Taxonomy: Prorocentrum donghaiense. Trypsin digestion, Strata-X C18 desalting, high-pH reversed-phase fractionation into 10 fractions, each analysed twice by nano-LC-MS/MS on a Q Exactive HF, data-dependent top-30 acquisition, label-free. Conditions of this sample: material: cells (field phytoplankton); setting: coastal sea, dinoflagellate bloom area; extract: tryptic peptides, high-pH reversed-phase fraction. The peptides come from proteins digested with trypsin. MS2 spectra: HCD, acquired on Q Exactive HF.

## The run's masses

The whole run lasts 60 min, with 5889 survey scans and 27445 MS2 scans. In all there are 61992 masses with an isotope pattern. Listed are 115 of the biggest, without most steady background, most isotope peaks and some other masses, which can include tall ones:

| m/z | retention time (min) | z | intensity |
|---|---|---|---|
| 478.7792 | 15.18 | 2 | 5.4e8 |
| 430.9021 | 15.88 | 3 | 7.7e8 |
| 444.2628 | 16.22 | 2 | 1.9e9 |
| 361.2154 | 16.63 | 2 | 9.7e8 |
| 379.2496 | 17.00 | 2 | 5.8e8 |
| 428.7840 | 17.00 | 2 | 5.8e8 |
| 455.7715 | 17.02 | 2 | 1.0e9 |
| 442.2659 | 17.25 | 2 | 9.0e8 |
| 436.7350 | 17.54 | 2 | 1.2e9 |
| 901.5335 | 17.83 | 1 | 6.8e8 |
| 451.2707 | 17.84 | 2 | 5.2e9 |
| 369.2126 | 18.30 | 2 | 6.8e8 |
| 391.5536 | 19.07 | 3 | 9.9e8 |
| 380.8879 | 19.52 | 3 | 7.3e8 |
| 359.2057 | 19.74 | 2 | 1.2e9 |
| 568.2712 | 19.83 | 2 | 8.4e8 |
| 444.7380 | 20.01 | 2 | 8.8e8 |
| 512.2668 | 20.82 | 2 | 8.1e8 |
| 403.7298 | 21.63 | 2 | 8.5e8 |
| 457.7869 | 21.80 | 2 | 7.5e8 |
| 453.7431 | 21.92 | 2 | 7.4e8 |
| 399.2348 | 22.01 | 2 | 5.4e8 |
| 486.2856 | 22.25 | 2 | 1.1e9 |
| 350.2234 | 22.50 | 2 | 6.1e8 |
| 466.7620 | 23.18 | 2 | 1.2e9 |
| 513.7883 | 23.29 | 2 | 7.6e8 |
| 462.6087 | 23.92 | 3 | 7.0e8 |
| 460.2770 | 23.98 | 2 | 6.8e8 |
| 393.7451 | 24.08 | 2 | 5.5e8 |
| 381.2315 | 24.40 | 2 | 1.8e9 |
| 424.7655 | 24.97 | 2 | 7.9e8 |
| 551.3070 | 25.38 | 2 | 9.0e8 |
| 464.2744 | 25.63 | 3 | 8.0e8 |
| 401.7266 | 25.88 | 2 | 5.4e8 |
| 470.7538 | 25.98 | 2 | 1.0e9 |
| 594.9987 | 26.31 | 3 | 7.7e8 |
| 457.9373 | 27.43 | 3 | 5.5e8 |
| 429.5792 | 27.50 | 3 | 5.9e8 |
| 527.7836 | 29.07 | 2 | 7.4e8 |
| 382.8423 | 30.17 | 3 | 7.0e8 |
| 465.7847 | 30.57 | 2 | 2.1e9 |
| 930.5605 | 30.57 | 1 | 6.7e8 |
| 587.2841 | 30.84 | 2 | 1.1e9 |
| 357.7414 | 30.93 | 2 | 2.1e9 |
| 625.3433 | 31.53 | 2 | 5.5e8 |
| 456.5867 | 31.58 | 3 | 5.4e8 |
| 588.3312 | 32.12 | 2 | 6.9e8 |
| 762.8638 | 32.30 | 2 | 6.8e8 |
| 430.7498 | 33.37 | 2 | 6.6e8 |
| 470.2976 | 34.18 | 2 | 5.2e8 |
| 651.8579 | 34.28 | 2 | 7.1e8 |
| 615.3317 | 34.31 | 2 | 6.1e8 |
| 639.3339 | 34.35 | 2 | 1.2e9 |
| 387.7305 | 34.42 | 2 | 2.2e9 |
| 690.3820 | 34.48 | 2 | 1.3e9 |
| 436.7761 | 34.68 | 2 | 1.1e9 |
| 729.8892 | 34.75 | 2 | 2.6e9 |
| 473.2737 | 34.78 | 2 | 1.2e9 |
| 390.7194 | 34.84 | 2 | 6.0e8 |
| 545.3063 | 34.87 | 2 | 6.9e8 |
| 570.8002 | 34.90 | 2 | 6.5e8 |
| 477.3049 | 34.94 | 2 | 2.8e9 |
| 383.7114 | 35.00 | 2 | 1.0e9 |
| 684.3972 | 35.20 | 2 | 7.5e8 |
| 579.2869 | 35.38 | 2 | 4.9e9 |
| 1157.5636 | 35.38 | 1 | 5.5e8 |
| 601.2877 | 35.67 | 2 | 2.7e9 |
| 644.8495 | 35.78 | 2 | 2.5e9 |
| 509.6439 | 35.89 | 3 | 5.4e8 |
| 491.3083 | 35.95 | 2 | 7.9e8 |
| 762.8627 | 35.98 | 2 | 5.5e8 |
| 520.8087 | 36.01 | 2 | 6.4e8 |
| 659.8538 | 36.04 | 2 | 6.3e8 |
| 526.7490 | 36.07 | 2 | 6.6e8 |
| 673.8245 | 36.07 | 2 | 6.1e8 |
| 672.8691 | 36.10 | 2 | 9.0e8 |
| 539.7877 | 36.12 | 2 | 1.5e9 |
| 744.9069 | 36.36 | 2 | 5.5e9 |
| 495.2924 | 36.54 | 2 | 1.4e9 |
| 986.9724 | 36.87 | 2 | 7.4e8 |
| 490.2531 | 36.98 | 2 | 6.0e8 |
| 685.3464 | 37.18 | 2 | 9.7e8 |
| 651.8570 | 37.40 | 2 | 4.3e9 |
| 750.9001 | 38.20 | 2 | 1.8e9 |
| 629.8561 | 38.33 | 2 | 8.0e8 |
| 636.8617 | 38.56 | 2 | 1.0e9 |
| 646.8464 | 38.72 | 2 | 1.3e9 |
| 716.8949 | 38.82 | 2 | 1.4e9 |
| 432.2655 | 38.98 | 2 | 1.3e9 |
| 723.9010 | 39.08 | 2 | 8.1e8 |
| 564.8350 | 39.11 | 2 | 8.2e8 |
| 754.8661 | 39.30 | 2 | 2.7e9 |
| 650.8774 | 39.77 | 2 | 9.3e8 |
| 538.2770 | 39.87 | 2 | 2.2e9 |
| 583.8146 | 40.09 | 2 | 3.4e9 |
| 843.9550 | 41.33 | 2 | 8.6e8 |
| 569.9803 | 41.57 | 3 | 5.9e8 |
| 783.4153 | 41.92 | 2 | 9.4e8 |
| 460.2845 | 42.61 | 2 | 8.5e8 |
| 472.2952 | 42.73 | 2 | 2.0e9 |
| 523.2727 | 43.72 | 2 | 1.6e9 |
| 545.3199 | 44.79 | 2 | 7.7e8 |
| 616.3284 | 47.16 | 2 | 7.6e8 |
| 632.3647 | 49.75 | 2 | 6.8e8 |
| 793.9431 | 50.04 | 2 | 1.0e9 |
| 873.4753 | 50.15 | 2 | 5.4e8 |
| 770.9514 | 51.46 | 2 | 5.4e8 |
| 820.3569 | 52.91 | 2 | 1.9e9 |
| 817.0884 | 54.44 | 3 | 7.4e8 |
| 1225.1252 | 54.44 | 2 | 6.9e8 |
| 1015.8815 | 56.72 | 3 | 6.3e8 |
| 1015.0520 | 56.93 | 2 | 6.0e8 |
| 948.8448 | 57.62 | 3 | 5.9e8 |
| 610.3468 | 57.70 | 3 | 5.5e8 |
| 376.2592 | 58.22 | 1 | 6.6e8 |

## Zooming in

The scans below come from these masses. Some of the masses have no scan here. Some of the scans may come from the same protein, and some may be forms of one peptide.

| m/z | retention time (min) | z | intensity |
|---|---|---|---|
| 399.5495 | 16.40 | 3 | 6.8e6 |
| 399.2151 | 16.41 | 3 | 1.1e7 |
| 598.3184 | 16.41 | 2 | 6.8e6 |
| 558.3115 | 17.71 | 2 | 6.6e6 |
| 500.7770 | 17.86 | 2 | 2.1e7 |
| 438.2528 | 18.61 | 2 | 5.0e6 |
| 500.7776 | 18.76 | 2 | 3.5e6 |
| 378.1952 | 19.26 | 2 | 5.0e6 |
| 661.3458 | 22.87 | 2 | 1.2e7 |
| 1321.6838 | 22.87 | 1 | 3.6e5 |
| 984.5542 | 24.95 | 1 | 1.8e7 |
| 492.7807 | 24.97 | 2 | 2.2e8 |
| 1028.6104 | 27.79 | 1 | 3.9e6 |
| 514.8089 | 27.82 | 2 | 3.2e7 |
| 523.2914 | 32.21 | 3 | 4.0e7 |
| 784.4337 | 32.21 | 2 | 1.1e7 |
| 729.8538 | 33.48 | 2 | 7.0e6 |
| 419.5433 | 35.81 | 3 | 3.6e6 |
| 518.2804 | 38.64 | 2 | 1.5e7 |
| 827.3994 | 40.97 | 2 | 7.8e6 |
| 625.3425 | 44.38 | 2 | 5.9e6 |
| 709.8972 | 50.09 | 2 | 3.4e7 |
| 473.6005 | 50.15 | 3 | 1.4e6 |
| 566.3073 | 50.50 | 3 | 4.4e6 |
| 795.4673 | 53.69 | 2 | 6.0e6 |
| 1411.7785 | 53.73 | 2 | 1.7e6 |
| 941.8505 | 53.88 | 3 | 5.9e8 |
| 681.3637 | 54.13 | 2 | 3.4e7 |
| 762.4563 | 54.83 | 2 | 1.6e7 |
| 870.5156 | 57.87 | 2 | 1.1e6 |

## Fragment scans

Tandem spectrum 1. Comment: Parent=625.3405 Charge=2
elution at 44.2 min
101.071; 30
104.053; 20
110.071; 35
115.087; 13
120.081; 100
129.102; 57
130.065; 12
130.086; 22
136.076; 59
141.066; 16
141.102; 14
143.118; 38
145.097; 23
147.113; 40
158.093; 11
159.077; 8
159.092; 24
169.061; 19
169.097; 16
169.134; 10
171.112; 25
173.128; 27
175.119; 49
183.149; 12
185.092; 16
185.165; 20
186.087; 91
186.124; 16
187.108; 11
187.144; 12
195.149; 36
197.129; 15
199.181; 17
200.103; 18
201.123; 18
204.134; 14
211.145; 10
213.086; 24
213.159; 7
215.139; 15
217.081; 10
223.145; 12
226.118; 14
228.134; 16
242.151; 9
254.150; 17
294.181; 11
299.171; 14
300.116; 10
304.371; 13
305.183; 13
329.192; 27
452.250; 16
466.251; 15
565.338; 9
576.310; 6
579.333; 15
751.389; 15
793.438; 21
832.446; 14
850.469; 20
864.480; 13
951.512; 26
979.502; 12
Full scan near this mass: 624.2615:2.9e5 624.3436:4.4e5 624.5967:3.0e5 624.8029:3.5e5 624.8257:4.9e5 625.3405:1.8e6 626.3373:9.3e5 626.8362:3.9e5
Assignment: ANITGLDIFTGK
Assignment confidence: very high
From: Translation initiation factor 5A C-terminal domain-containing protein (PMIC02512_LOCUS2428, A0A7S2TC09, Prorocentrum micans)
Peak identities: 120.081 = immonium F, 129.102 = y(1)-H2O, 130.086 = y(1)-NH3, 147.113 = y(1), 158.093 = a(2), 169.061 = b(2)-NH3, 186.087 = b(2), 186.124 = y(2)-H2O, 187.108 = y(2)-NH3, 204.134 = y(2), 299.171 = b(3), 305.183 = y(3), 452.250 = y(4), 565.338 = y(5), 793.438 = y(7), 850.469 = y(8), 951.512 = y(9)

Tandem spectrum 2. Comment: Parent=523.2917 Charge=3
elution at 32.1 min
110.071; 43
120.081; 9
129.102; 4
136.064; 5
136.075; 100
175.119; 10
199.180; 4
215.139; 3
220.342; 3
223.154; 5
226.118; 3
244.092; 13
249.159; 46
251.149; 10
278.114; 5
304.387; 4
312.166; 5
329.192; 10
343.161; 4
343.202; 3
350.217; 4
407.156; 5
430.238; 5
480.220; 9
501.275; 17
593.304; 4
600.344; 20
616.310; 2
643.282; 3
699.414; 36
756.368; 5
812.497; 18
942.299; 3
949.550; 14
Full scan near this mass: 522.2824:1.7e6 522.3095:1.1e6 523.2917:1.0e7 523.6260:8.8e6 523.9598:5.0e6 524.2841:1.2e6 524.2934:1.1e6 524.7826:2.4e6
Assignment: LYNEVHIVVATPGR
Assignment confidence: very high
From: Helicase ATP-binding domain-containing protein (PCOR1329_LOCUS14244, A0ABN9QR87, Prorocentrum cordatum)
Peak identities: 110.071 = immonium H, 136.075 = immonium Y, 175.119 = y(1), 223.154 = HI-CO internal, 244.092 = NE internal, 249.159 = a(2), 251.149 = HI internal, 278.114 = YN internal, 312.166 = y(3)-NH3, 329.192 = y(3), 343.161 = NEV internal, 350.217 = y(7)^2, 407.156 = YNE internal, 430.238 = y(4), 480.220 = NEVH internal, 501.275 = y(5), 600.344 = y(6), 699.414 = y(7), 756.368 = b(6), 812.497 = y(8), 949.550 = y(9)

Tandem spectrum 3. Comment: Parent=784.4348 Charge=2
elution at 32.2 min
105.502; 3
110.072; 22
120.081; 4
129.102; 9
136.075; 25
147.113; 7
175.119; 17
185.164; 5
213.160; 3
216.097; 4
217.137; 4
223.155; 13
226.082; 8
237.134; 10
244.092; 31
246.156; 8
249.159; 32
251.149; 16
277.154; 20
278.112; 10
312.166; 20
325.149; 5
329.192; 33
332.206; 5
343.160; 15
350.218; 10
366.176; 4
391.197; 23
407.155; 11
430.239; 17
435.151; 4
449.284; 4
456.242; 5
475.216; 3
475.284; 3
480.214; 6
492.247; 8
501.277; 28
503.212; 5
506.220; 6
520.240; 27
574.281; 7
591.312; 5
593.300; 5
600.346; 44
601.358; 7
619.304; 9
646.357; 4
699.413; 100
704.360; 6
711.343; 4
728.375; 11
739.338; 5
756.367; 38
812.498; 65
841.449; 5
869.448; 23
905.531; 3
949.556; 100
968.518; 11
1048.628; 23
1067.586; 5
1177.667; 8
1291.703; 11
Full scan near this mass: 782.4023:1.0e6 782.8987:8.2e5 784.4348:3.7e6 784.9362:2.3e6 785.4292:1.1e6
Same neutral mass as scan 2, in a different charge state and at about the same time. The peaks in common include scan 2's y(1), y(3), y(4), y(5), y(6), y(7), y(8) and y(9).
Assignment: LYNEVHIVVATPGR
Assignment confidence: very high
From: Helicase ATP-binding domain-containing protein (PCOR1329_LOCUS14244, A0ABN9QR87, Prorocentrum cordatum)
Peak identities: 110.072 = immonium H, 136.075 = immonium Y, 175.119 = y(1), 185.164 = IV-CO internal, 213.160 = IV internal, 216.097 = NE-CO internal, 223.155 = HI-CO internal, 226.082 = NE-H2O internal, 237.134 = VH internal, 244.092 = NE internal, 249.159 = a(2), 251.149 = HI internal, 277.154 = b(2), 278.112 = YN internal, 312.166 = y(3)-NH3, 325.149 = NEV-H2O internal, 329.192 = y(3), 343.160 = NEV internal, 350.218 = VHI internal, 366.176 = EVH internal, 391.197 = b(3), 407.155 = YNE internal, 430.239 = y(4), 449.284 = VHIV internal, 475.284 = y(9)^2, 492.247 = a(4), 501.277 = y(5), 503.212 = b(4)-NH3, 506.220 = YNEV internal, 520.240 = b(4), 591.312 = a(5), 600.346 = y(6), 619.304 = b(5), 646.357 = y(12)^2, 699.413 = y(7), 728.375 = a(6), 739.338 = b(6)-NH3, 756.367 = b(6), 812.498 = y(8), 841.449 = a(7), 869.448 = b(7), 949.556 = y(9), 968.518 = b(8), 1048.628 = y(10), 1067.586 = b(9), 1177.667 = y(11), 1291.703 = y(12)

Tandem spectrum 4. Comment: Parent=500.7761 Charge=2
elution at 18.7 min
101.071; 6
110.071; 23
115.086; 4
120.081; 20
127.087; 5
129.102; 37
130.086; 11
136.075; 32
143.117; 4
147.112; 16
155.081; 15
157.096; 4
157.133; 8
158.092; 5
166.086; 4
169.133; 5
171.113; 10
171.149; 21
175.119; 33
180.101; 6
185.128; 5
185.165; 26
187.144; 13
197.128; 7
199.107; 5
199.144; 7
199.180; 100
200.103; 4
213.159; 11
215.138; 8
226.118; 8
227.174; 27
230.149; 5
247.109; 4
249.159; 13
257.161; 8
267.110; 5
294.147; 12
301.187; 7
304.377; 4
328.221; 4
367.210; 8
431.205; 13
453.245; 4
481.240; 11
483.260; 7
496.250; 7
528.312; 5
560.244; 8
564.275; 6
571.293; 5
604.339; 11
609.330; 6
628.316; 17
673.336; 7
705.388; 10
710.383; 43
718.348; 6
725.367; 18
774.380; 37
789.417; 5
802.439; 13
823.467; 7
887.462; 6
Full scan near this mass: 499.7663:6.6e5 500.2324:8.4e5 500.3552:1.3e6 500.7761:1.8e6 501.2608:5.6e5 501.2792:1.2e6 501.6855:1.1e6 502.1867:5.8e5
Assignment: IITLEHM[+15.9949]K
Assignment confidence: very high
From: Adenosylhomocysteinase (PCOR1329_LOCUS9639, A0ABN9Q852, Prorocentrum cordatum)
Peak identities: 110.071 = immonium H, 129.102 = y(1)-H2O, 130.086 = y(1)-NH3, 147.112 = y(1), 199.180 = a(2), 227.174 = b(2), 230.149 = y(2)-CH4SO, 294.147 = y(2), 328.221 = b(3), 367.210 = y(3)-CH4SO, 431.205 = y(3), 481.240 = TLEH internal, 496.250 = y(4)-CH4SO, 560.244 = y(4), 609.330 = y(5)-CH4SO, 673.336 = y(5), 710.383 = y(6)-CH4SO, 774.380 = y(6), 823.467 = y(7)-CH4SO, 887.462 = y(7)

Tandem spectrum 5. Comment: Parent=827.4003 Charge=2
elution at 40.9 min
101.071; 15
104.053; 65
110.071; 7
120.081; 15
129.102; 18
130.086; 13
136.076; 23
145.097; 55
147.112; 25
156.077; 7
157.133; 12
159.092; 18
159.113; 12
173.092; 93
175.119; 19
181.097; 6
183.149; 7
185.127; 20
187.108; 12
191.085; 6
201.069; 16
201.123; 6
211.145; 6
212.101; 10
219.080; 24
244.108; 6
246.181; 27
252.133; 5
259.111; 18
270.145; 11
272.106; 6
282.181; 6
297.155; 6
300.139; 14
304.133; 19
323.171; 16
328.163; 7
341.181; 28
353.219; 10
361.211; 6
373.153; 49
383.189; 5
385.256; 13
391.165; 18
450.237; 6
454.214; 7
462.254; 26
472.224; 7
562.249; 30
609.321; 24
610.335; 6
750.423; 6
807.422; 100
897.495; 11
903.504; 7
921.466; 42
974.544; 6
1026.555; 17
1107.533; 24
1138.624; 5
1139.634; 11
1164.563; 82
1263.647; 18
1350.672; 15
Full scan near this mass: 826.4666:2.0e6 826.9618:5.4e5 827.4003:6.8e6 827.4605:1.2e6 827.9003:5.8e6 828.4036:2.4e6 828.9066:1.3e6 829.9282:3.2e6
Assignment: TAMSVGWNPTFTDVK
Assignment confidence: very high
From: riboflavin kinase (PCOR1329_LOCUS66023, A0ABN9WDU7, Prorocentrum cordatum)
Peak identities: 104.053 = immonium M, 120.081 = immonium F, 129.102 = y(1)-H2O, 130.086 = y(1)-NH3, 145.097 = a(2), 147.112 = y(1), 159.092 = immonium W, 159.113 = SV-CO internal, 173.092 = b(2), 187.108 = SV internal, 191.085 = MS-CO internal, 201.069 = MS-H2O internal, 212.101 = NP internal, 219.080 = MS internal, 244.108 = GW internal, 246.181 = y(2), 304.133 = b(3), 361.211 = y(3), 373.153 = b(4)-H2O, 391.165 = b(4), 462.254 = y(4), 472.224 = b(5)-H2O, 562.249 = PTFTD internal, 609.321 = y(5), 807.422 = y(7), 921.466 = y(8), 1107.533 = y(9), 1164.563 = y(10), 1263.647 = y(11), 1350.672 = y(12)

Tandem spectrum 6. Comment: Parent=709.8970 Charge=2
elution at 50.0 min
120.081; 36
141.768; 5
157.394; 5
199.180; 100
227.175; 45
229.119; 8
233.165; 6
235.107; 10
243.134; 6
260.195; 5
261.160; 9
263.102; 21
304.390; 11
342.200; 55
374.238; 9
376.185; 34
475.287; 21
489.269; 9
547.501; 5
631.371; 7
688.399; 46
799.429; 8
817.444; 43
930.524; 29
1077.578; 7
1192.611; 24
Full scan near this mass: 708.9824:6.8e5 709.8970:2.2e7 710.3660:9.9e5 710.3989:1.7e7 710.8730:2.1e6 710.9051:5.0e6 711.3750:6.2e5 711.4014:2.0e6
Assignment: LLDFLEGGVTNLK
Assignment confidence: very high
From: RNA helicase (PCOR1329_LOCUS36032, A0ABN9T6G5, Prorocentrum cordatum)
Peak identities: 120.081 = immonium F, 199.180 = a(2), 227.175 = b(2), 229.119 = LD internal, 233.165 = FL-CO internal, 235.107 = DF-CO internal, 243.134 = LE internal, 260.195 = y(2), 261.160 = FL internal, 263.102 = DF internal, 342.200 = b(3), 374.238 = y(3), 376.185 = LDF internal, 475.287 = y(4), 489.269 = b(4), 631.371 = y(6), 688.399 = y(7), 799.429 = y(8)-H2O, 817.444 = y(8), 930.524 = y(9), 1077.578 = y(10), 1192.611 = y(11)

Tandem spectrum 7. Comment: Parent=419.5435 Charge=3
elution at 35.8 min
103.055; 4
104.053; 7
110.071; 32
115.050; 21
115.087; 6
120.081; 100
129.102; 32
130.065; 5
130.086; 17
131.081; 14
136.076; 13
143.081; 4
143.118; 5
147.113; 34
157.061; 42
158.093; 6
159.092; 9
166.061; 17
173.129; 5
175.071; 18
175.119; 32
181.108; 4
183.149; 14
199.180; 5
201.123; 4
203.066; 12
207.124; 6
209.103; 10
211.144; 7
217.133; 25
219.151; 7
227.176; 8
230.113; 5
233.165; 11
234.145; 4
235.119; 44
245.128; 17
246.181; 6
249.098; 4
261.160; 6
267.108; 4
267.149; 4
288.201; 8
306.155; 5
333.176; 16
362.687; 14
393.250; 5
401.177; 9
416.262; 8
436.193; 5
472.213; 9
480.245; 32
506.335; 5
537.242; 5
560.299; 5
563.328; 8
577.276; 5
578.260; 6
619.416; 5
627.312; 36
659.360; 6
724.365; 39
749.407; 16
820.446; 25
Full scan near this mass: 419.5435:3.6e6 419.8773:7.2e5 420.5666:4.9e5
Assignment: SDPHAWFQIR
Assignment confidence: very high
From: C2 domain-containing protein (PCOR1329_LOCUS78994, A0ABN9XVJ9, Prorocentrum cordatum)
Peak identities: 110.071 = immonium H, 120.081 = immonium F, 158.093 = y(1)-NH3, 159.092 = immonium W, 175.071 = a(2), 175.119 = y(1), 203.066 = b(2), 288.201 = y(2), 306.155 = PHA internal, 416.262 = y(3), 563.328 = y(4), 749.407 = y(5), 820.446 = y(6)

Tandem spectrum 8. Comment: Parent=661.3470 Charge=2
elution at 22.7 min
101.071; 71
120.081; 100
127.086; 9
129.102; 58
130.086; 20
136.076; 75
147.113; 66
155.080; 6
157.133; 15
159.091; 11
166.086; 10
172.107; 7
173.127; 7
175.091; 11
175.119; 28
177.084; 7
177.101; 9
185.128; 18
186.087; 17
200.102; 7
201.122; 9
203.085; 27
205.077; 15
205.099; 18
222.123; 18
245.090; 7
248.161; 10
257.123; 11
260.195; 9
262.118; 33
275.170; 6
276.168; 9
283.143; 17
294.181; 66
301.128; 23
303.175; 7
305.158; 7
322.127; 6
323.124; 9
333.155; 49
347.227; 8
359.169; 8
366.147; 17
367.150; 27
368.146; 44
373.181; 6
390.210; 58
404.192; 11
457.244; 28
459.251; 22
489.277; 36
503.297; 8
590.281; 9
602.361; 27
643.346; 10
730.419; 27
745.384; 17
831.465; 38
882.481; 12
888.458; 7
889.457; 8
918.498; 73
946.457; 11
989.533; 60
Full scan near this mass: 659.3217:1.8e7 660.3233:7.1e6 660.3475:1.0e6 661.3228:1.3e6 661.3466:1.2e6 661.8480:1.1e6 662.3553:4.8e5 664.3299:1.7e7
Assignment: FGQASTQIVSQR
Assignment confidence: very high
From: Alpha-2-macroglobulin domain-containing protein (PCOR1329_LOCUS11410, A0ABN9QLH8, Prorocentrum cordatum)
Peak identities: 101.071 = immonium Q, 120.081 = immonium F, 175.119 = y(1), 177.101 = a(2), 205.099 = b(2), 257.123 = GQA internal, 303.175 = y(2), 305.158 = a(3), 333.155 = b(3), 373.181 = y(3)-NH3, 390.210 = y(3), 404.192 = b(4), 489.277 = y(4), 602.361 = y(5), 730.419 = y(6), 831.465 = y(7), 918.498 = y(8), 989.533 = y(9)

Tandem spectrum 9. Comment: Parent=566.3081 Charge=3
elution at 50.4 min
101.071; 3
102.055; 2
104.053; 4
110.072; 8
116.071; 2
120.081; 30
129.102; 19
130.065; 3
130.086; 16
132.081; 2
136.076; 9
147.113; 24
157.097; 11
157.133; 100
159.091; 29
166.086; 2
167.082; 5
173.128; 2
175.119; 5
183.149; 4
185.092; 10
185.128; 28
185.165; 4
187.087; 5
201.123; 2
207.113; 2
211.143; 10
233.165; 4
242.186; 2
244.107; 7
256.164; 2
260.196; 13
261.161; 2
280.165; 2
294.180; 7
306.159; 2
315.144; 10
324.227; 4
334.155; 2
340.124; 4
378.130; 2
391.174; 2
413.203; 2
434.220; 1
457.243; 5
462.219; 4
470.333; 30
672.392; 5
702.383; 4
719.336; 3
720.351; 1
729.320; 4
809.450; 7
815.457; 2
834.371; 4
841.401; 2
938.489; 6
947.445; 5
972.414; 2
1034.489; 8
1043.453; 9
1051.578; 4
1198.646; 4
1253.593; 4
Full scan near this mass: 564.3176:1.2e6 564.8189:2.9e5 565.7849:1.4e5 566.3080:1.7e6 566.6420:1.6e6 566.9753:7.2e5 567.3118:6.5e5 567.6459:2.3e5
Assignment: AIAGWFLEHSDPLLK
Assignment confidence: very high
From: Peptidase M41 domain-containing protein (PCOR1329_LOCUS22116, A0ABN9RRF4, Prorocentrum cordatum)
Peak identities: 102.055 = immonium E, 110.072 = immonium H, 120.081 = immonium F, 129.102 = y(1)-H2O, 130.086 = y(1)-NH3, 147.113 = y(1), 157.133 = a(2), 159.091 = immonium W, 183.149 = PL-CO internal, 185.128 = b(2), 211.143 = PL internal, 233.165 = FL-CO internal, 242.186 = y(2)-H2O, 244.107 = GW internal, 256.164 = b(3), 260.196 = y(2), 261.161 = FL internal, 306.159 = WF-CO internal, 315.144 = AGW internal, 324.227 = PLL internal, 334.155 = WF internal, 340.124 = HSD internal, 391.174 = GWF internal, 413.203 = SDPL internal, 470.333 = y(4), 672.392 = y(6), 809.450 = y(7), 938.489 = y(8), 1051.578 = y(9), 1198.646 = y(10)

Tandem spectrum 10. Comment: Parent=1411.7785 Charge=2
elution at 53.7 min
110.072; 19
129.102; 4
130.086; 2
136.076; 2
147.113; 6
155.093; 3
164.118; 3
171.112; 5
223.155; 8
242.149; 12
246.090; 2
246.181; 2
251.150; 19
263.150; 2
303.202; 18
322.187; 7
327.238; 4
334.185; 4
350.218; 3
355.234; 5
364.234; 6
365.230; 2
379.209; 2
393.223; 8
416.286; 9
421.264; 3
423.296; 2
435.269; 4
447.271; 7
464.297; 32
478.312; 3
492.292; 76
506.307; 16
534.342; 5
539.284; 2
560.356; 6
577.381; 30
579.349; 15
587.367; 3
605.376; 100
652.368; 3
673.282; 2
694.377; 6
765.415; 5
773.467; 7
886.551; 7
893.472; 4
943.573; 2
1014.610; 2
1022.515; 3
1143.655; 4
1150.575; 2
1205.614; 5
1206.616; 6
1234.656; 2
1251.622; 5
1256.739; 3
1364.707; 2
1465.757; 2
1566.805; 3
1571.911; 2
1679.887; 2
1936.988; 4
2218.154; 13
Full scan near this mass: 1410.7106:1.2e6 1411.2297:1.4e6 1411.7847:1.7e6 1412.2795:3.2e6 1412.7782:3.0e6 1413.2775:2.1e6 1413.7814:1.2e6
Assignment: VAALHLPALGAELTTLTKEQADYIGVK
Assignment confidence: high
From: Adenosylhomocysteinase (PCOR1329_LOCUS9639, A0ABN9Q852, Prorocentrum cordatum)
Peak identities: 110.072 = immonium H, 129.102 = y(1)-H2O, 130.086 = y(1)-NH3, 136.076 = immonium Y, 147.113 = y(1), 171.112 = b(2), 223.155 = LH-CO internal, 242.149 = b(3), 246.181 = y(2), 251.150 = LH internal, 303.202 = y(3), 322.187 = ALH internal, 327.238 = a(4), 355.234 = b(4), 364.234 = LHL internal, 393.223 = AALH internal, 416.286 = y(4), 435.269 = ALHL internal, 464.297 = a(5), 492.292 = b(5), 539.284 = PALGAE internal, 577.381 = a(6), 579.349 = y(5), 587.367 = b(6)-H2O, 605.376 = b(6), 694.377 = y(6), 765.415 = y(7), 773.467 = b(8), 886.551 = b(9), 893.472 = y(8), 943.573 = b(10), 1014.610 = b(11), 1022.515 = y(9), 1143.655 = b(12), 1256.739 = b(13), 1571.911 = b(16)

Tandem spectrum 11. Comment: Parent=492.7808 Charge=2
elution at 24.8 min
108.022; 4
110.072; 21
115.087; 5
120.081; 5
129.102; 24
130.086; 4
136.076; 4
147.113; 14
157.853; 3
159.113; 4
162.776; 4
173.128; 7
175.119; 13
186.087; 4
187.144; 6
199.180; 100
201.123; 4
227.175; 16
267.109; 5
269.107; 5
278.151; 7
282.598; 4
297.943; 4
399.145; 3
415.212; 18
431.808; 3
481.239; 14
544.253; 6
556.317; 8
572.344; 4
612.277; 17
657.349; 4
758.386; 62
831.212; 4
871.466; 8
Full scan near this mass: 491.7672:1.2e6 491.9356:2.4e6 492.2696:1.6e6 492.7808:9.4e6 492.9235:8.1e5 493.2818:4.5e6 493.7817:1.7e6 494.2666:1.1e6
Relative to scan 4, this peptide measures about 15.99 Da lighter. Shared peaks include that scan's b(2) and y(1). Shifted by that mass: that scan's y(2) to 278.151, y(3) to 415.212, y(4) to 544.253, y(6) to 758.386, y(7) to 871.466.
Assignment: IITLEHMK
Assignment confidence: very high
From: Adenosylhomocysteinase (PCOR1329_LOCUS9639, A0ABN9Q852, Prorocentrum cordatum)
Peak identities: 110.072 = immonium H, 129.102 = y(1)-H2O, 130.086 = y(1)-NH3, 147.113 = y(1), 199.180 = a(2), 227.175 = b(2), 267.109 = EH internal, 269.107 = HM internal, 278.151 = y(2), 415.212 = y(3), 481.239 = TLEH internal, 544.253 = y(4), 758.386 = y(6), 871.466 = y(7)

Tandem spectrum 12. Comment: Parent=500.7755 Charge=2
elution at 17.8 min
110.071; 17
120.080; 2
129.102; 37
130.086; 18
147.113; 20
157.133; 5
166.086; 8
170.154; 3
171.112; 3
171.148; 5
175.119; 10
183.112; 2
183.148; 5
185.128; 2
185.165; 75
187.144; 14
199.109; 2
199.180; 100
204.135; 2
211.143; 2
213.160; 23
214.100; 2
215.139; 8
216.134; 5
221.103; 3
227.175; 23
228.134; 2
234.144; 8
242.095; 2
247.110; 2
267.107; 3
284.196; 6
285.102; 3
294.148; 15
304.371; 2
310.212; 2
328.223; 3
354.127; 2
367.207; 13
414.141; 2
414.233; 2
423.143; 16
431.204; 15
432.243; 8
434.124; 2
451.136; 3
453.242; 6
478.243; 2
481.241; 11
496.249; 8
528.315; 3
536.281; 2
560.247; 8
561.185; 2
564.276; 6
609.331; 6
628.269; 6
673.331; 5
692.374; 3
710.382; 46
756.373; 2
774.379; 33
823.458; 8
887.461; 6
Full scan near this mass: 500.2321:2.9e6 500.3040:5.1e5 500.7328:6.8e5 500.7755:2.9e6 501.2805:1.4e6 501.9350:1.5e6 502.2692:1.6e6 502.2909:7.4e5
Same precursor as scan 4. Shared peaks include that scan's b(3), y(1), y(2), y(3), y(4), y(5), y(6) and y(7).
Assignment: IITLEHM[+15.9949]K
Assignment confidence: high
From: Adenosylhomocysteinase (PCOR1329_LOCUS9639, A0ABN9Q852, Prorocentrum cordatum)
Peak identities: 110.071 = immonium H, 129.102 = y(1)-H2O, 130.086 = y(1)-NH3, 147.113 = y(1), 199.180 = a(2), 227.175 = b(2), 294.148 = y(2), 310.212 = b(3)-H2O, 328.223 = b(3), 367.207 = y(3)-CH4SO, 414.141 = EHM[+15.9949] internal, 431.204 = y(3), 481.241 = TLEH internal, 496.249 = y(4)-CH4SO, 560.247 = y(4), 609.331 = y(5)-CH4SO, 673.331 = y(5), 710.382 = y(6)-CH4SO, 756.373 = y(6)-H2O, 774.379 = y(6), 887.461 = y(7)

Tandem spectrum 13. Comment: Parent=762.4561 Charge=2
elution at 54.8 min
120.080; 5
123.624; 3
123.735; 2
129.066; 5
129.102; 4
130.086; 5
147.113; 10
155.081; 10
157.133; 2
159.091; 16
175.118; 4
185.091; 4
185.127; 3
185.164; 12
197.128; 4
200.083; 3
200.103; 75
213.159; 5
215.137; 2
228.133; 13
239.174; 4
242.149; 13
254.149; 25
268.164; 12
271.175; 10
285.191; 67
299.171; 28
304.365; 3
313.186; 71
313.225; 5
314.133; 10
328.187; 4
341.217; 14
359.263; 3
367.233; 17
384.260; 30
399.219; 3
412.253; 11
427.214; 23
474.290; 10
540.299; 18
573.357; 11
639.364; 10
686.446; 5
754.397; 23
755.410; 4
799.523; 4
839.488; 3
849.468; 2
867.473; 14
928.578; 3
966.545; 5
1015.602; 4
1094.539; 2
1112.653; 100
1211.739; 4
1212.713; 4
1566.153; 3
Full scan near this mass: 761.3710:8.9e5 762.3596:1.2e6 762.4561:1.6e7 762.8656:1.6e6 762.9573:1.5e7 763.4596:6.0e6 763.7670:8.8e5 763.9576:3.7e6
Assignment: AGALVPSELIVDLVK
Assignment confidence: very high
From: UBC core domain-containing protein (PCOR1329_LOCUS61413, A0ABN9VYG2, Prorocentrum cordatum)
Peak identities: 129.066 = b(2), 129.102 = y(1)-H2O, 130.086 = y(1)-NH3, 147.113 = y(1), 157.133 = AL-CO internal, 185.091 = PS internal, 185.127 = AL internal, 185.164 = LV-CO internal, 197.128 = VP internal, 200.103 = b(3), 213.159 = LV internal, 242.149 = GAL internal, 285.191 = a(4), 313.186 = b(4), 314.133 = PSE internal, 328.187 = IVD internal, 341.217 = GALV internal, 359.263 = y(3), 384.260 = a(5), 412.253 = b(5), 474.290 = y(4), 540.299 = PSELI internal, 573.357 = y(5), 686.446 = y(6), 799.523 = y(7), 928.578 = y(8), 1015.602 = y(9), 1112.653 = y(10), 1211.739 = y(11)

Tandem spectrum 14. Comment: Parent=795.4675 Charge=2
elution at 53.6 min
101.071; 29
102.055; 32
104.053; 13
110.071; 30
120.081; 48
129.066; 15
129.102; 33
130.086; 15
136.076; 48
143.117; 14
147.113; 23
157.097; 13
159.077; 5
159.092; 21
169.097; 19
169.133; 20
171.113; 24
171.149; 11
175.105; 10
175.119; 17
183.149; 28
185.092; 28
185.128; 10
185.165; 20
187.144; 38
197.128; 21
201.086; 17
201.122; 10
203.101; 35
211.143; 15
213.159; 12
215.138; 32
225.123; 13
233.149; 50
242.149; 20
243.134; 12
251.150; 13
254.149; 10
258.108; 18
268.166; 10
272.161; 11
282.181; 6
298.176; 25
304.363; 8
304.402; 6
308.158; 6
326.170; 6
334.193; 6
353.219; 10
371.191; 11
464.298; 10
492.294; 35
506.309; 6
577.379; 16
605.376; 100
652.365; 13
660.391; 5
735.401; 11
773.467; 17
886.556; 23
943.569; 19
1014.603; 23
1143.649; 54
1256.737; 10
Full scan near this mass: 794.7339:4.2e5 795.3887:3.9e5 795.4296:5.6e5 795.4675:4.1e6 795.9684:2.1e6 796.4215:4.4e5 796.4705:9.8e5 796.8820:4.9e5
Against scan 10, this peptide measures about 1232.62 Da lighter. Recurring here: that scan's b(5), b(6), b(8), b(9), b(10), b(11), b(12) and b(13).
Assignment: VAALHLPALGAELTTL
Assignment confidence: very high
From: Adenosylhomocysteinase (PCOR1329_LOCUS9639, A0ABN9Q852, Prorocentrum cordatum)
Peak identities: 102.055 = immonium E, 110.071 = immonium H, 143.117 = a(2), 171.113 = b(2), 215.138 = y(2)-H2O, 233.149 = y(2), 242.149 = b(3), 258.108 = GAE internal, 282.181 = LPA internal, 334.193 = y(3), 371.191 = LGAE internal, 464.298 = a(5), 492.294 = b(5), 577.379 = a(6), 605.376 = b(6), 773.467 = b(8), 886.556 = b(9), 943.569 = b(10), 1014.603 = b(11), 1143.649 = b(12), 1256.737 = b(13)

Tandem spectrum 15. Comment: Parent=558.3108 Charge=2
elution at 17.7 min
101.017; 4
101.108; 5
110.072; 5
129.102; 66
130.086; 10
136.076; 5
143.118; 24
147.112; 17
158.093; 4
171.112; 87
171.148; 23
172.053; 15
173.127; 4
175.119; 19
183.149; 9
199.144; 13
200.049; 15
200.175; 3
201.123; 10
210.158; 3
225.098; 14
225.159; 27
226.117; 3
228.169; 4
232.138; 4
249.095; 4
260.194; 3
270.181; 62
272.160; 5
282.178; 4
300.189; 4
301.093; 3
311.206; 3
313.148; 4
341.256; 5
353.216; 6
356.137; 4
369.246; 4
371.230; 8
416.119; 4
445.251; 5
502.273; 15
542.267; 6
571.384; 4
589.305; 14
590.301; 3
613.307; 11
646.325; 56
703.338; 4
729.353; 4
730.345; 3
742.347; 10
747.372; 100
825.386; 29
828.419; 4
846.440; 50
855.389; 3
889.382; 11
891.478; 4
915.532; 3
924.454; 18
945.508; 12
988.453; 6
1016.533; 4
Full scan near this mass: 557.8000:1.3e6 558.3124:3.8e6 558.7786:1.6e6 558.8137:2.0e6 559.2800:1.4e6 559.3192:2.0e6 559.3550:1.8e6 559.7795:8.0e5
Assignment: VAVVTGSGGGVGR
Assignment confidence: very high
From: Uncharacterized protein (PCOR1329_LOCUS46664, A0ABN9UA72, Prorocentrum cordatum)
Peak identities: 143.118 = a(2), 158.093 = y(1)-NH3, 171.112 = b(2), 171.148 = VV-CO internal, 173.127 = VT-CO internal, 175.119 = y(1), 199.144 = VV internal, 201.123 = VT internal, 232.138 = y(2), 270.181 = b(3), 282.178 = VVT-H2O internal, 300.189 = VVT internal, 341.256 = a(4), 369.246 = b(4), 371.230 = AVVT internal, 445.251 = y(5), 502.273 = y(6), 589.305 = y(7), 646.325 = y(8), 730.345 = y(9)-NH3, 747.372 = y(9), 846.440 = y(10), 945.508 = y(11)

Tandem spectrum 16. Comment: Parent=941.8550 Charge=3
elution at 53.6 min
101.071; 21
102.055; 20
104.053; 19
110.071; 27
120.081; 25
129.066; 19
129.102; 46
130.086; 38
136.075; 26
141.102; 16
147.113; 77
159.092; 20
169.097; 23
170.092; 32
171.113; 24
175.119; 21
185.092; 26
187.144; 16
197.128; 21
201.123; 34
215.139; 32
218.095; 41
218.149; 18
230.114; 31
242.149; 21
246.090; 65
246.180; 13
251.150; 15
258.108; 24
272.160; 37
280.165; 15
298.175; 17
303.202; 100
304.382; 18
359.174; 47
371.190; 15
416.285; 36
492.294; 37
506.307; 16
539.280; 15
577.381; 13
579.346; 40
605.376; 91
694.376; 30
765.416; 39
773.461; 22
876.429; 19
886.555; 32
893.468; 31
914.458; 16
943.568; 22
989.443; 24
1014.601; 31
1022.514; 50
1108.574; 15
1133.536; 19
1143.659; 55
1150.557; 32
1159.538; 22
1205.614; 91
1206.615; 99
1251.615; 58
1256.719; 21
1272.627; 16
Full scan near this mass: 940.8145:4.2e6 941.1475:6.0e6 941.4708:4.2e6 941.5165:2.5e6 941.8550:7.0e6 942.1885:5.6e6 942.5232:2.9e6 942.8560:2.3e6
Assignment: VAALHLPALGAELTTLTKEQADYIGVK with an M+1 precursor
Assignment confidence: high
From: Adenosylhomocysteinase (PCOR1329_LOCUS9639, A0ABN9Q852, Prorocentrum cordatum)
Peak identities: 101.071 = immonium Q, 102.055 = immonium E, 110.071 = immonium H, 129.066 = GA internal, 129.102 = y(1)-H2O, 130.086 = y(1)-NH3, 136.075 = immonium Y, 141.102 = PA-CO internal, 147.113 = y(1), 169.097 = PA internal, 171.113 = b(2), 187.144 = LT-CO internal, 197.128 = LT-H2O internal, 215.139 = LT internal, 230.114 = EQ-CO internal, 242.149 = b(3), 246.180 = y(2), 251.150 = LH internal, 258.108 = EQ internal, 303.202 = y(3), 371.190 = LGAE internal, 416.285 = y(4), 492.294 = b(5), 539.280 = PALGAE internal, 577.381 = a(6), 579.346 = y(5), 605.376 = b(6), 694.376 = y(6), 765.416 = y(7), 773.461 = b(8), 886.555 = b(9), 893.468 = y(8), 943.568 = b(10), 1014.601 = b(11), 1022.514 = y(9), 1143.659 = b(12), 1256.719 = b(13)

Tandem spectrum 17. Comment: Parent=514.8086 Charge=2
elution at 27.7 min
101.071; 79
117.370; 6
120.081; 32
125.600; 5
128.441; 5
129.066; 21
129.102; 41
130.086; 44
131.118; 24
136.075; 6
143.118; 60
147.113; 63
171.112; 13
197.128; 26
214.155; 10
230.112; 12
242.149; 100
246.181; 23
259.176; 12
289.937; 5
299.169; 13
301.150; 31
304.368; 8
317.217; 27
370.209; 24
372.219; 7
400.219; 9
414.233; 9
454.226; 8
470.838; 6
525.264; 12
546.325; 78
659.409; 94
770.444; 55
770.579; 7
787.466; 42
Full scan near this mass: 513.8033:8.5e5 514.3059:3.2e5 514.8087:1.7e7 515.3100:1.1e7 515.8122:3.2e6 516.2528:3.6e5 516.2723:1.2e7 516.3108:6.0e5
Assignment: AGLQITQAVK
Assignment confidence: very high
From: Uncharacterized protein (PCOR1329_LOCUS81880, A0ABN9Y6D6, Prorocentrum cordatum)
Peak identities: 101.071 = a(2), 129.066 = b(2), 129.102 = y(1)-H2O, 130.086 = y(1)-NH3, 143.118 = GL-CO internal, 147.113 = y(1), 171.112 = GL internal, 214.155 = a(3), 230.112 = TQ internal, 242.149 = b(3), 246.181 = y(2), 299.169 = GLQ internal, 301.150 = TQA internal, 317.217 = y(3), 370.209 = b(4), 400.219 = TQAV internal, 414.233 = ITQA internal, 546.325 = y(5), 659.409 = y(6), 770.444 = y(7)-NH3, 787.466 = y(7)

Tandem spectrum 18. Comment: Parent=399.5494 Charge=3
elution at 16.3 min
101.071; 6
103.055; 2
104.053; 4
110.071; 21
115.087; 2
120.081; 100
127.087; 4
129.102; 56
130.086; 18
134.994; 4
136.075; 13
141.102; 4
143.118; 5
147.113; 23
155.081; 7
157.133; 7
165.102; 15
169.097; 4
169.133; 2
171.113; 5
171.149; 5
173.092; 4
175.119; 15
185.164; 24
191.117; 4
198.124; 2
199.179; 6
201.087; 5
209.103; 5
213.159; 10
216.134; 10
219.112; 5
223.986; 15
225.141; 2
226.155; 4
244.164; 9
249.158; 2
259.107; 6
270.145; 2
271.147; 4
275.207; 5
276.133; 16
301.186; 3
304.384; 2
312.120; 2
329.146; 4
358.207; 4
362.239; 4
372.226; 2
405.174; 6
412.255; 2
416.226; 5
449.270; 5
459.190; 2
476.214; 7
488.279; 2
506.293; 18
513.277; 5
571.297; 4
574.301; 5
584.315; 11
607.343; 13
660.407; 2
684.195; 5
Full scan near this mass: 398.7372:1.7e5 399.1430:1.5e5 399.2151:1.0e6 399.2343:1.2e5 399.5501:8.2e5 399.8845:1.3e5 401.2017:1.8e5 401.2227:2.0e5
Assignment: FQEALTGSSKK with an M+1 precursor
Assignment confidence: very high
From: CRAL-TRIO domain-containing protein (PCOR1329_LOCUS52114, A0ABN9UVL2, Prorocentrum cordatum)
Peak identities: 101.071 = immonium Q, 120.081 = immonium F, 129.102 = y(1)-H2O, 130.086 = y(1)-NH3, 147.113 = y(1), 173.092 = EA-CO internal, 201.087 = EA internal, 216.134 = y(4)-H2O^2, 225.141 = y(4)^2, 259.107 = b(2)-NH3, 275.207 = y(2), 276.133 = b(2), 329.146 = QEA internal, 362.239 = y(3), 405.174 = b(3), 449.270 = y(4), 459.190 = b(4)-NH3, 476.214 = b(4), 488.279 = y(5)-H2O, 506.293 = y(5), 607.343 = y(6)

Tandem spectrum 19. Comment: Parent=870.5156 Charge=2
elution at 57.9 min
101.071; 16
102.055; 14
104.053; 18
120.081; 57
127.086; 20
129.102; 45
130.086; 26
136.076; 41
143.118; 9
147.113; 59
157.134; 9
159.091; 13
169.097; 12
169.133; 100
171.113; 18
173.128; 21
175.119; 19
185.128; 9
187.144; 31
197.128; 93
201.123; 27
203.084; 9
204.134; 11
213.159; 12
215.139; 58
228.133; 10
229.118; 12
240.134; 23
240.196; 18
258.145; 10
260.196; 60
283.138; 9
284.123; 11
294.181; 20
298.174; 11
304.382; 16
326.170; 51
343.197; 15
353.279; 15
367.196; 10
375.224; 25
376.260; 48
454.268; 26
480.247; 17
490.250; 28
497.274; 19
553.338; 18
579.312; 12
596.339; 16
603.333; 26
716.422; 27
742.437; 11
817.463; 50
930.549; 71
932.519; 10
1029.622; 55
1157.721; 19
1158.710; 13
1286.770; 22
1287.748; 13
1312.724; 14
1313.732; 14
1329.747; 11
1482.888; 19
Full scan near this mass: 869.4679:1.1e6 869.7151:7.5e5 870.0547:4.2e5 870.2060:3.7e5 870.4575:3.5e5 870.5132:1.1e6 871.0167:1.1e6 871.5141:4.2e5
Assignment: GVTPVEKVLTLLDDLK
Assignment confidence: very high
From: Uncharacterized protein (PCOR1329_LOCUS47512, A0ABN9UEB1, Prorocentrum cordatum)
Peak identities: 102.055 = immonium E, 129.102 = a(2), 130.086 = y(1)-NH3, 147.113 = y(1), 240.134 = b(3)-H2O, 258.145 = b(3), 260.196 = y(2), 298.174 = VTP internal, 326.170 = PVE internal, 375.224 = y(3), 454.268 = b(5), 490.250 = y(4), 553.338 = PVEKV internal, 603.333 = y(5), 716.422 = y(6), 817.463 = y(7), 930.549 = y(8), 1029.622 = y(9), 1157.721 = y(10), 1286.770 = y(11), 1482.888 = y(13)

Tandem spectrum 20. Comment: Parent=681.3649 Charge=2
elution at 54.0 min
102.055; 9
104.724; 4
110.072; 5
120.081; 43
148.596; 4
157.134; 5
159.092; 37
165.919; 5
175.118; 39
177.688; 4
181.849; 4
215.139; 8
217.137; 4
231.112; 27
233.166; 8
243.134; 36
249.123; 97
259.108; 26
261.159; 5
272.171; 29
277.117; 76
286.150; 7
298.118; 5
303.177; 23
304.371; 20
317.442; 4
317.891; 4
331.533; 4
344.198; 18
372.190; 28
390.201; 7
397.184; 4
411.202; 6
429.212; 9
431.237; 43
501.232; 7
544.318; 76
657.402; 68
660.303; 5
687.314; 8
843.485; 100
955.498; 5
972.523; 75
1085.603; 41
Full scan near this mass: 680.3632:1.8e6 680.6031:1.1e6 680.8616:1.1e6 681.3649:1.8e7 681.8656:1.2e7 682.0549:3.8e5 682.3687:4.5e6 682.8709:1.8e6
Assignment: EFIEWLLQQR
Assignment confidence: very high
From: K Homology domain-containing protein (PCOR1329_LOCUS58336, A0ABN9VL78, Prorocentrum cordatum)
Peak identities: 102.055 = a(1), 120.081 = immonium F, 159.092 = immonium W, 175.118 = y(1), 215.139 = IE-CO internal, 233.166 = FI-CO internal, 243.134 = IE internal, 249.123 = a(2), 259.108 = b(2)-H2O, 261.159 = FI internal, 277.117 = b(2), 286.150 = y(2)-NH3, 303.177 = y(2), 372.190 = b(3)-H2O, 390.201 = b(3), 411.202 = IEW-H2O internal, 429.212 = IEW internal, 431.237 = y(3), 501.232 = b(4)-H2O, 544.318 = y(4), 657.402 = y(5), 687.314 = b(5)-H2O, 843.485 = y(6), 955.498 = y(7)-NH3, 972.523 = y(7), 1085.603 = y(8)

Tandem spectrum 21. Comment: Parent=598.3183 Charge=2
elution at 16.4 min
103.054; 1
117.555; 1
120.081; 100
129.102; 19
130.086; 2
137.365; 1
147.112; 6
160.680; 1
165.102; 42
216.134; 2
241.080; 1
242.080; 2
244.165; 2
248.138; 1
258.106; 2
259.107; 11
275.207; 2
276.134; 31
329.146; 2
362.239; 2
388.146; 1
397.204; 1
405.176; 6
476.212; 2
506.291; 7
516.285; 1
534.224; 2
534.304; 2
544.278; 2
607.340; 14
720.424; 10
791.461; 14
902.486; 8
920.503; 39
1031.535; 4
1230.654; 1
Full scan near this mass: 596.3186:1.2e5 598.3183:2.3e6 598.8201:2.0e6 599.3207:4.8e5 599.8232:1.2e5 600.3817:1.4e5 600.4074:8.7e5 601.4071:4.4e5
Assignment: FQEALTGSSKK
Assignment confidence: very high
From: CRAL-TRIO domain-containing protein (PCOR1329_LOCUS52114, A0ABN9UVL2, Prorocentrum cordatum)
Peak identities: 120.081 = immonium F, 129.102 = y(1)-H2O, 130.086 = y(1)-NH3, 147.112 = y(1), 216.134 = SK internal, 248.138 = a(2), 258.106 = QE internal, 259.107 = b(2)-NH3, 275.207 = y(2), 276.134 = b(2), 329.146 = QEA internal, 362.239 = y(3), 388.146 = b(3)-NH3, 405.176 = b(3), 476.212 = b(4), 506.291 = y(5), 607.340 = y(6), 720.424 = y(7), 791.461 = y(8), 902.486 = y(9)-H2O, 920.503 = y(9)

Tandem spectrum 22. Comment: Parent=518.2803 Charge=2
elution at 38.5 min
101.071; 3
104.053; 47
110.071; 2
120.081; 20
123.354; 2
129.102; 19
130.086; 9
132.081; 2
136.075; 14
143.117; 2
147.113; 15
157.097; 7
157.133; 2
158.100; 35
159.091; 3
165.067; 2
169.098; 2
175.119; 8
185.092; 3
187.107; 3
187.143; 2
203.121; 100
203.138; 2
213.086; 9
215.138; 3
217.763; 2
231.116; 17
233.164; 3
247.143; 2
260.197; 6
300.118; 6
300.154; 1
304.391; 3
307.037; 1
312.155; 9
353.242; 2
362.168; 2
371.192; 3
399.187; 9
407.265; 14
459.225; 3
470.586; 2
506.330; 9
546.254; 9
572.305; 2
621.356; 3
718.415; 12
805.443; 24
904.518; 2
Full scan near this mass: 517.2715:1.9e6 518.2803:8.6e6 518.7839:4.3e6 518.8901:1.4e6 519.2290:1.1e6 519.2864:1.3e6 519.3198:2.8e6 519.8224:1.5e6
Assignment: MVSPDVFLK
Assignment confidence: very high
From: Uncharacterized protein (PCOR1329_LOCUS71116, A0ABN9WW18, Prorocentrum cordatum)
Peak identities: 104.053 = immonium M, 120.081 = immonium F, 129.102 = y(1)-H2O, 130.086 = y(1)-NH3, 147.113 = y(1), 157.097 = SP-CO internal, 169.098 = VS-H2O internal, 185.092 = SP internal, 187.107 = VS internal, 203.121 = a(2), 213.086 = PD internal, 231.116 = b(2), 247.143 = VF internal, 260.197 = y(2), 300.118 = SPD internal, 312.155 = PDV internal, 362.168 = DVF internal, 399.187 = VSPD internal, 407.265 = y(3), 459.225 = PDVF internal, 506.330 = y(4), 572.305 = PDVFL internal, 621.356 = y(5), 718.415 = y(6), 805.443 = y(7), 904.518 = y(8)

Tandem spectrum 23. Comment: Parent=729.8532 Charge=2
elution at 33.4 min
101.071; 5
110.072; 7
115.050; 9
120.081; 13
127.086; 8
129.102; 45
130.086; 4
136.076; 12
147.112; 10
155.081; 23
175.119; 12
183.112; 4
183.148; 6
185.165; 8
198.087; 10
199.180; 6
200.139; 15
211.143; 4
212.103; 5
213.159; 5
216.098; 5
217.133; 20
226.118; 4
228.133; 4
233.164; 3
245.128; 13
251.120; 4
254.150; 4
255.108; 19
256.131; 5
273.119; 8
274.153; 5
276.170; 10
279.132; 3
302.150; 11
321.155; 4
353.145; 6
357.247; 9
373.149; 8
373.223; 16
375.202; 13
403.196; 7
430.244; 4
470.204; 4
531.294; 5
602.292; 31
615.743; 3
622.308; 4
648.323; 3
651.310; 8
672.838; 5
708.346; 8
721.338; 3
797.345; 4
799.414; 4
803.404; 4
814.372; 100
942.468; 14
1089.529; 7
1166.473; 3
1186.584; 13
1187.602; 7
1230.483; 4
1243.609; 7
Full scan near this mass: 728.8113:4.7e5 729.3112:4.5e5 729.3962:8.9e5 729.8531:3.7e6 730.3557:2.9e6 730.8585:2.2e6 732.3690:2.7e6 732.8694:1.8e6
Assignment: [+43.0058]-ATGPFKPDTYRY
Assignment confidence: high
From: a variant or close relative of Adenosylhomocysteinase (PCOR1329_LOCUS9639, A0ABN9Q852, Prorocentrum cordatum)
Peak identities: 115.050 = b(1), 120.081 = immonium F, 127.086 = GP-CO internal, 136.076 = immonium Y, 155.081 = GP internal, 198.087 = b(2)-H2O, 216.098 = b(2), 217.133 = PF-CO internal, 245.128 = PF internal, 255.108 = b(3)-H2O, 256.131 = TGP internal, 273.119 = b(3), 276.170 = FK internal, 302.150 = GPF internal, 321.155 = y(2)-NH3, 373.223 = PFK internal, 403.196 = TGPF internal, 430.244 = GPFK internal, 602.292 = y(4), 622.308 = y(10)^2, 672.838 = y(11)^2, 721.338 = precursor-NH3^2, 797.345 = y(6)-NH3, 814.372 = y(6), 942.468 = y(7), 1089.529 = y(8), 1186.584 = y(9), 1243.609 = y(10)

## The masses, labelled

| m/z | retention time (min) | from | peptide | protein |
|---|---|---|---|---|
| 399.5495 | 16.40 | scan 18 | FQEALTGSSKK with an M+1 precursor | CRAL-TRIO domain-containing protein (A0ABN9UVL2) |
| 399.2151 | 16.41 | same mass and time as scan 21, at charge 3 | FQEALTGSSKK | CRAL-TRIO domain-containing protein (A0ABN9UVL2) |
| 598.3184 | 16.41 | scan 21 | FQEALTGSSKK | CRAL-TRIO domain-containing protein (A0ABN9UVL2) |
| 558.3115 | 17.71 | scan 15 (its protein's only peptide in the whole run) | VAVVTGSGGGVGR | Uncharacterized protein (A0ABN9UA72) (rests on one peptide) |
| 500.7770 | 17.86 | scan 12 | IITLEHM[+15.9949]K | Adenosylhomocysteinase (A0ABN9Q852) |
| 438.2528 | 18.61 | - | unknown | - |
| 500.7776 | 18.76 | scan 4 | IITLEHM[+15.9949]K | Adenosylhomocysteinase (A0ABN9Q852) |
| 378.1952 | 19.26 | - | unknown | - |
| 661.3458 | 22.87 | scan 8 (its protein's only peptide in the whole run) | FGQASTQIVSQR | Alpha-2-macroglobulin domain-containing protein (A0ABN9QLH8) (rests on one peptide) |
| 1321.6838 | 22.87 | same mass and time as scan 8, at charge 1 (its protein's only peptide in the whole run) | FGQASTQIVSQR | Alpha-2-macroglobulin domain-containing protein (A0ABN9QLH8) (rests on one peptide) |
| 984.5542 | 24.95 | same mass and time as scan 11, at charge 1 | IITLEHMK | Adenosylhomocysteinase (A0ABN9Q852) |
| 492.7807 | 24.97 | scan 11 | IITLEHMK | Adenosylhomocysteinase (A0ABN9Q852) |
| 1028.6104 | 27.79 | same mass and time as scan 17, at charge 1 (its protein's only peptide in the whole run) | AGLQITQAVK | Uncharacterized protein (A0ABN9Y6D6) (rests on one peptide) |
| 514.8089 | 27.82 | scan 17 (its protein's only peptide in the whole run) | AGLQITQAVK | Uncharacterized protein (A0ABN9Y6D6) (rests on one peptide) |
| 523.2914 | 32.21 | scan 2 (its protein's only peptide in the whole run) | LYNEVHIVVATPGR | Helicase ATP-binding domain-containing protein (A0ABN9QR87) (rests on one peptide) |
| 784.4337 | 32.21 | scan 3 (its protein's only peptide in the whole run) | LYNEVHIVVATPGR | Helicase ATP-binding domain-containing protein (A0ABN9QR87) (rests on one peptide) |
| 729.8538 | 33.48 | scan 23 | [+43.0058]-ATGPFKPDTYRY | a variant or close relative of Adenosylhomocysteinase (A0ABN9Q852) |
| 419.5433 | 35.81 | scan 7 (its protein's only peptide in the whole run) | SDPHAWFQIR | C2 domain-containing protein (A0ABN9XVJ9) (rests on one peptide) |
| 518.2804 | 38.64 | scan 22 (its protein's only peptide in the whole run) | MVSPDVFLK | Uncharacterized protein (A0ABN9WW18) (rests on one peptide) |
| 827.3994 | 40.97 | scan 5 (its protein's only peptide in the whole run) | TAMSVGWNPTFTDVK | riboflavin kinase (A0ABN9WDU7) (rests on one peptide) |
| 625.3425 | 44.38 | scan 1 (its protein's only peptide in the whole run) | ANITGLDIFTGK | Translation initiation factor 5A C-terminal domain-containing protein (A0A7S2TC09) (rests on one peptide) |
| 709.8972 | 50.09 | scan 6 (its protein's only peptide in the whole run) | LLDFLEGGVTNLK | RNA helicase (A0ABN9T6G5) (rests on one peptide) |
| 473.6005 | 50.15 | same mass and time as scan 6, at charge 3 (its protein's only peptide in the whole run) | LLDFLEGGVTNLK | RNA helicase (A0ABN9T6G5) (rests on one peptide) |
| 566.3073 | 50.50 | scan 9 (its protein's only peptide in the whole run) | AIAGWFLEHSDPLLK | Peptidase M41 domain-containing protein (A0ABN9RRF4) (rests on one peptide) |
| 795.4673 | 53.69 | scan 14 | VAALHLPALGAELTTL | Adenosylhomocysteinase (A0ABN9Q852) |
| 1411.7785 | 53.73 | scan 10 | VAALHLPALGAELTTLTKEQADYIGVK | Adenosylhomocysteinase (A0ABN9Q852) |
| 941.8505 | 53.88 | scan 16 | VAALHLPALGAELTTLTKEQADYIGVK with an M+1 precursor | Adenosylhomocysteinase (A0ABN9Q852) |
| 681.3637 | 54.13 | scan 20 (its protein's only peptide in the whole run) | EFIEWLLQQR | K Homology domain-containing protein (A0ABN9VL78) (rests on one peptide) |
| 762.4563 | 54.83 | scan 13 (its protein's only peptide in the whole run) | AGALVPSELIVDLVK | UBC core domain-containing protein (A0ABN9VYG2) (rests on one peptide) |
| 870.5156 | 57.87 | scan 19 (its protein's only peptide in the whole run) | GVTPVEKVLTLLDDLK | Uncharacterized protein (A0ABN9UEB1) (rests on one peptide) |

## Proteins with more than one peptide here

- Scans 4, 10, 11, 12, 14, 16 and 23: 4 peptides of Adenosylhomocysteinase (PCOR1329_LOCUS9639, A0ABN9Q852, Prorocentrum cordatum) or of its close relatives.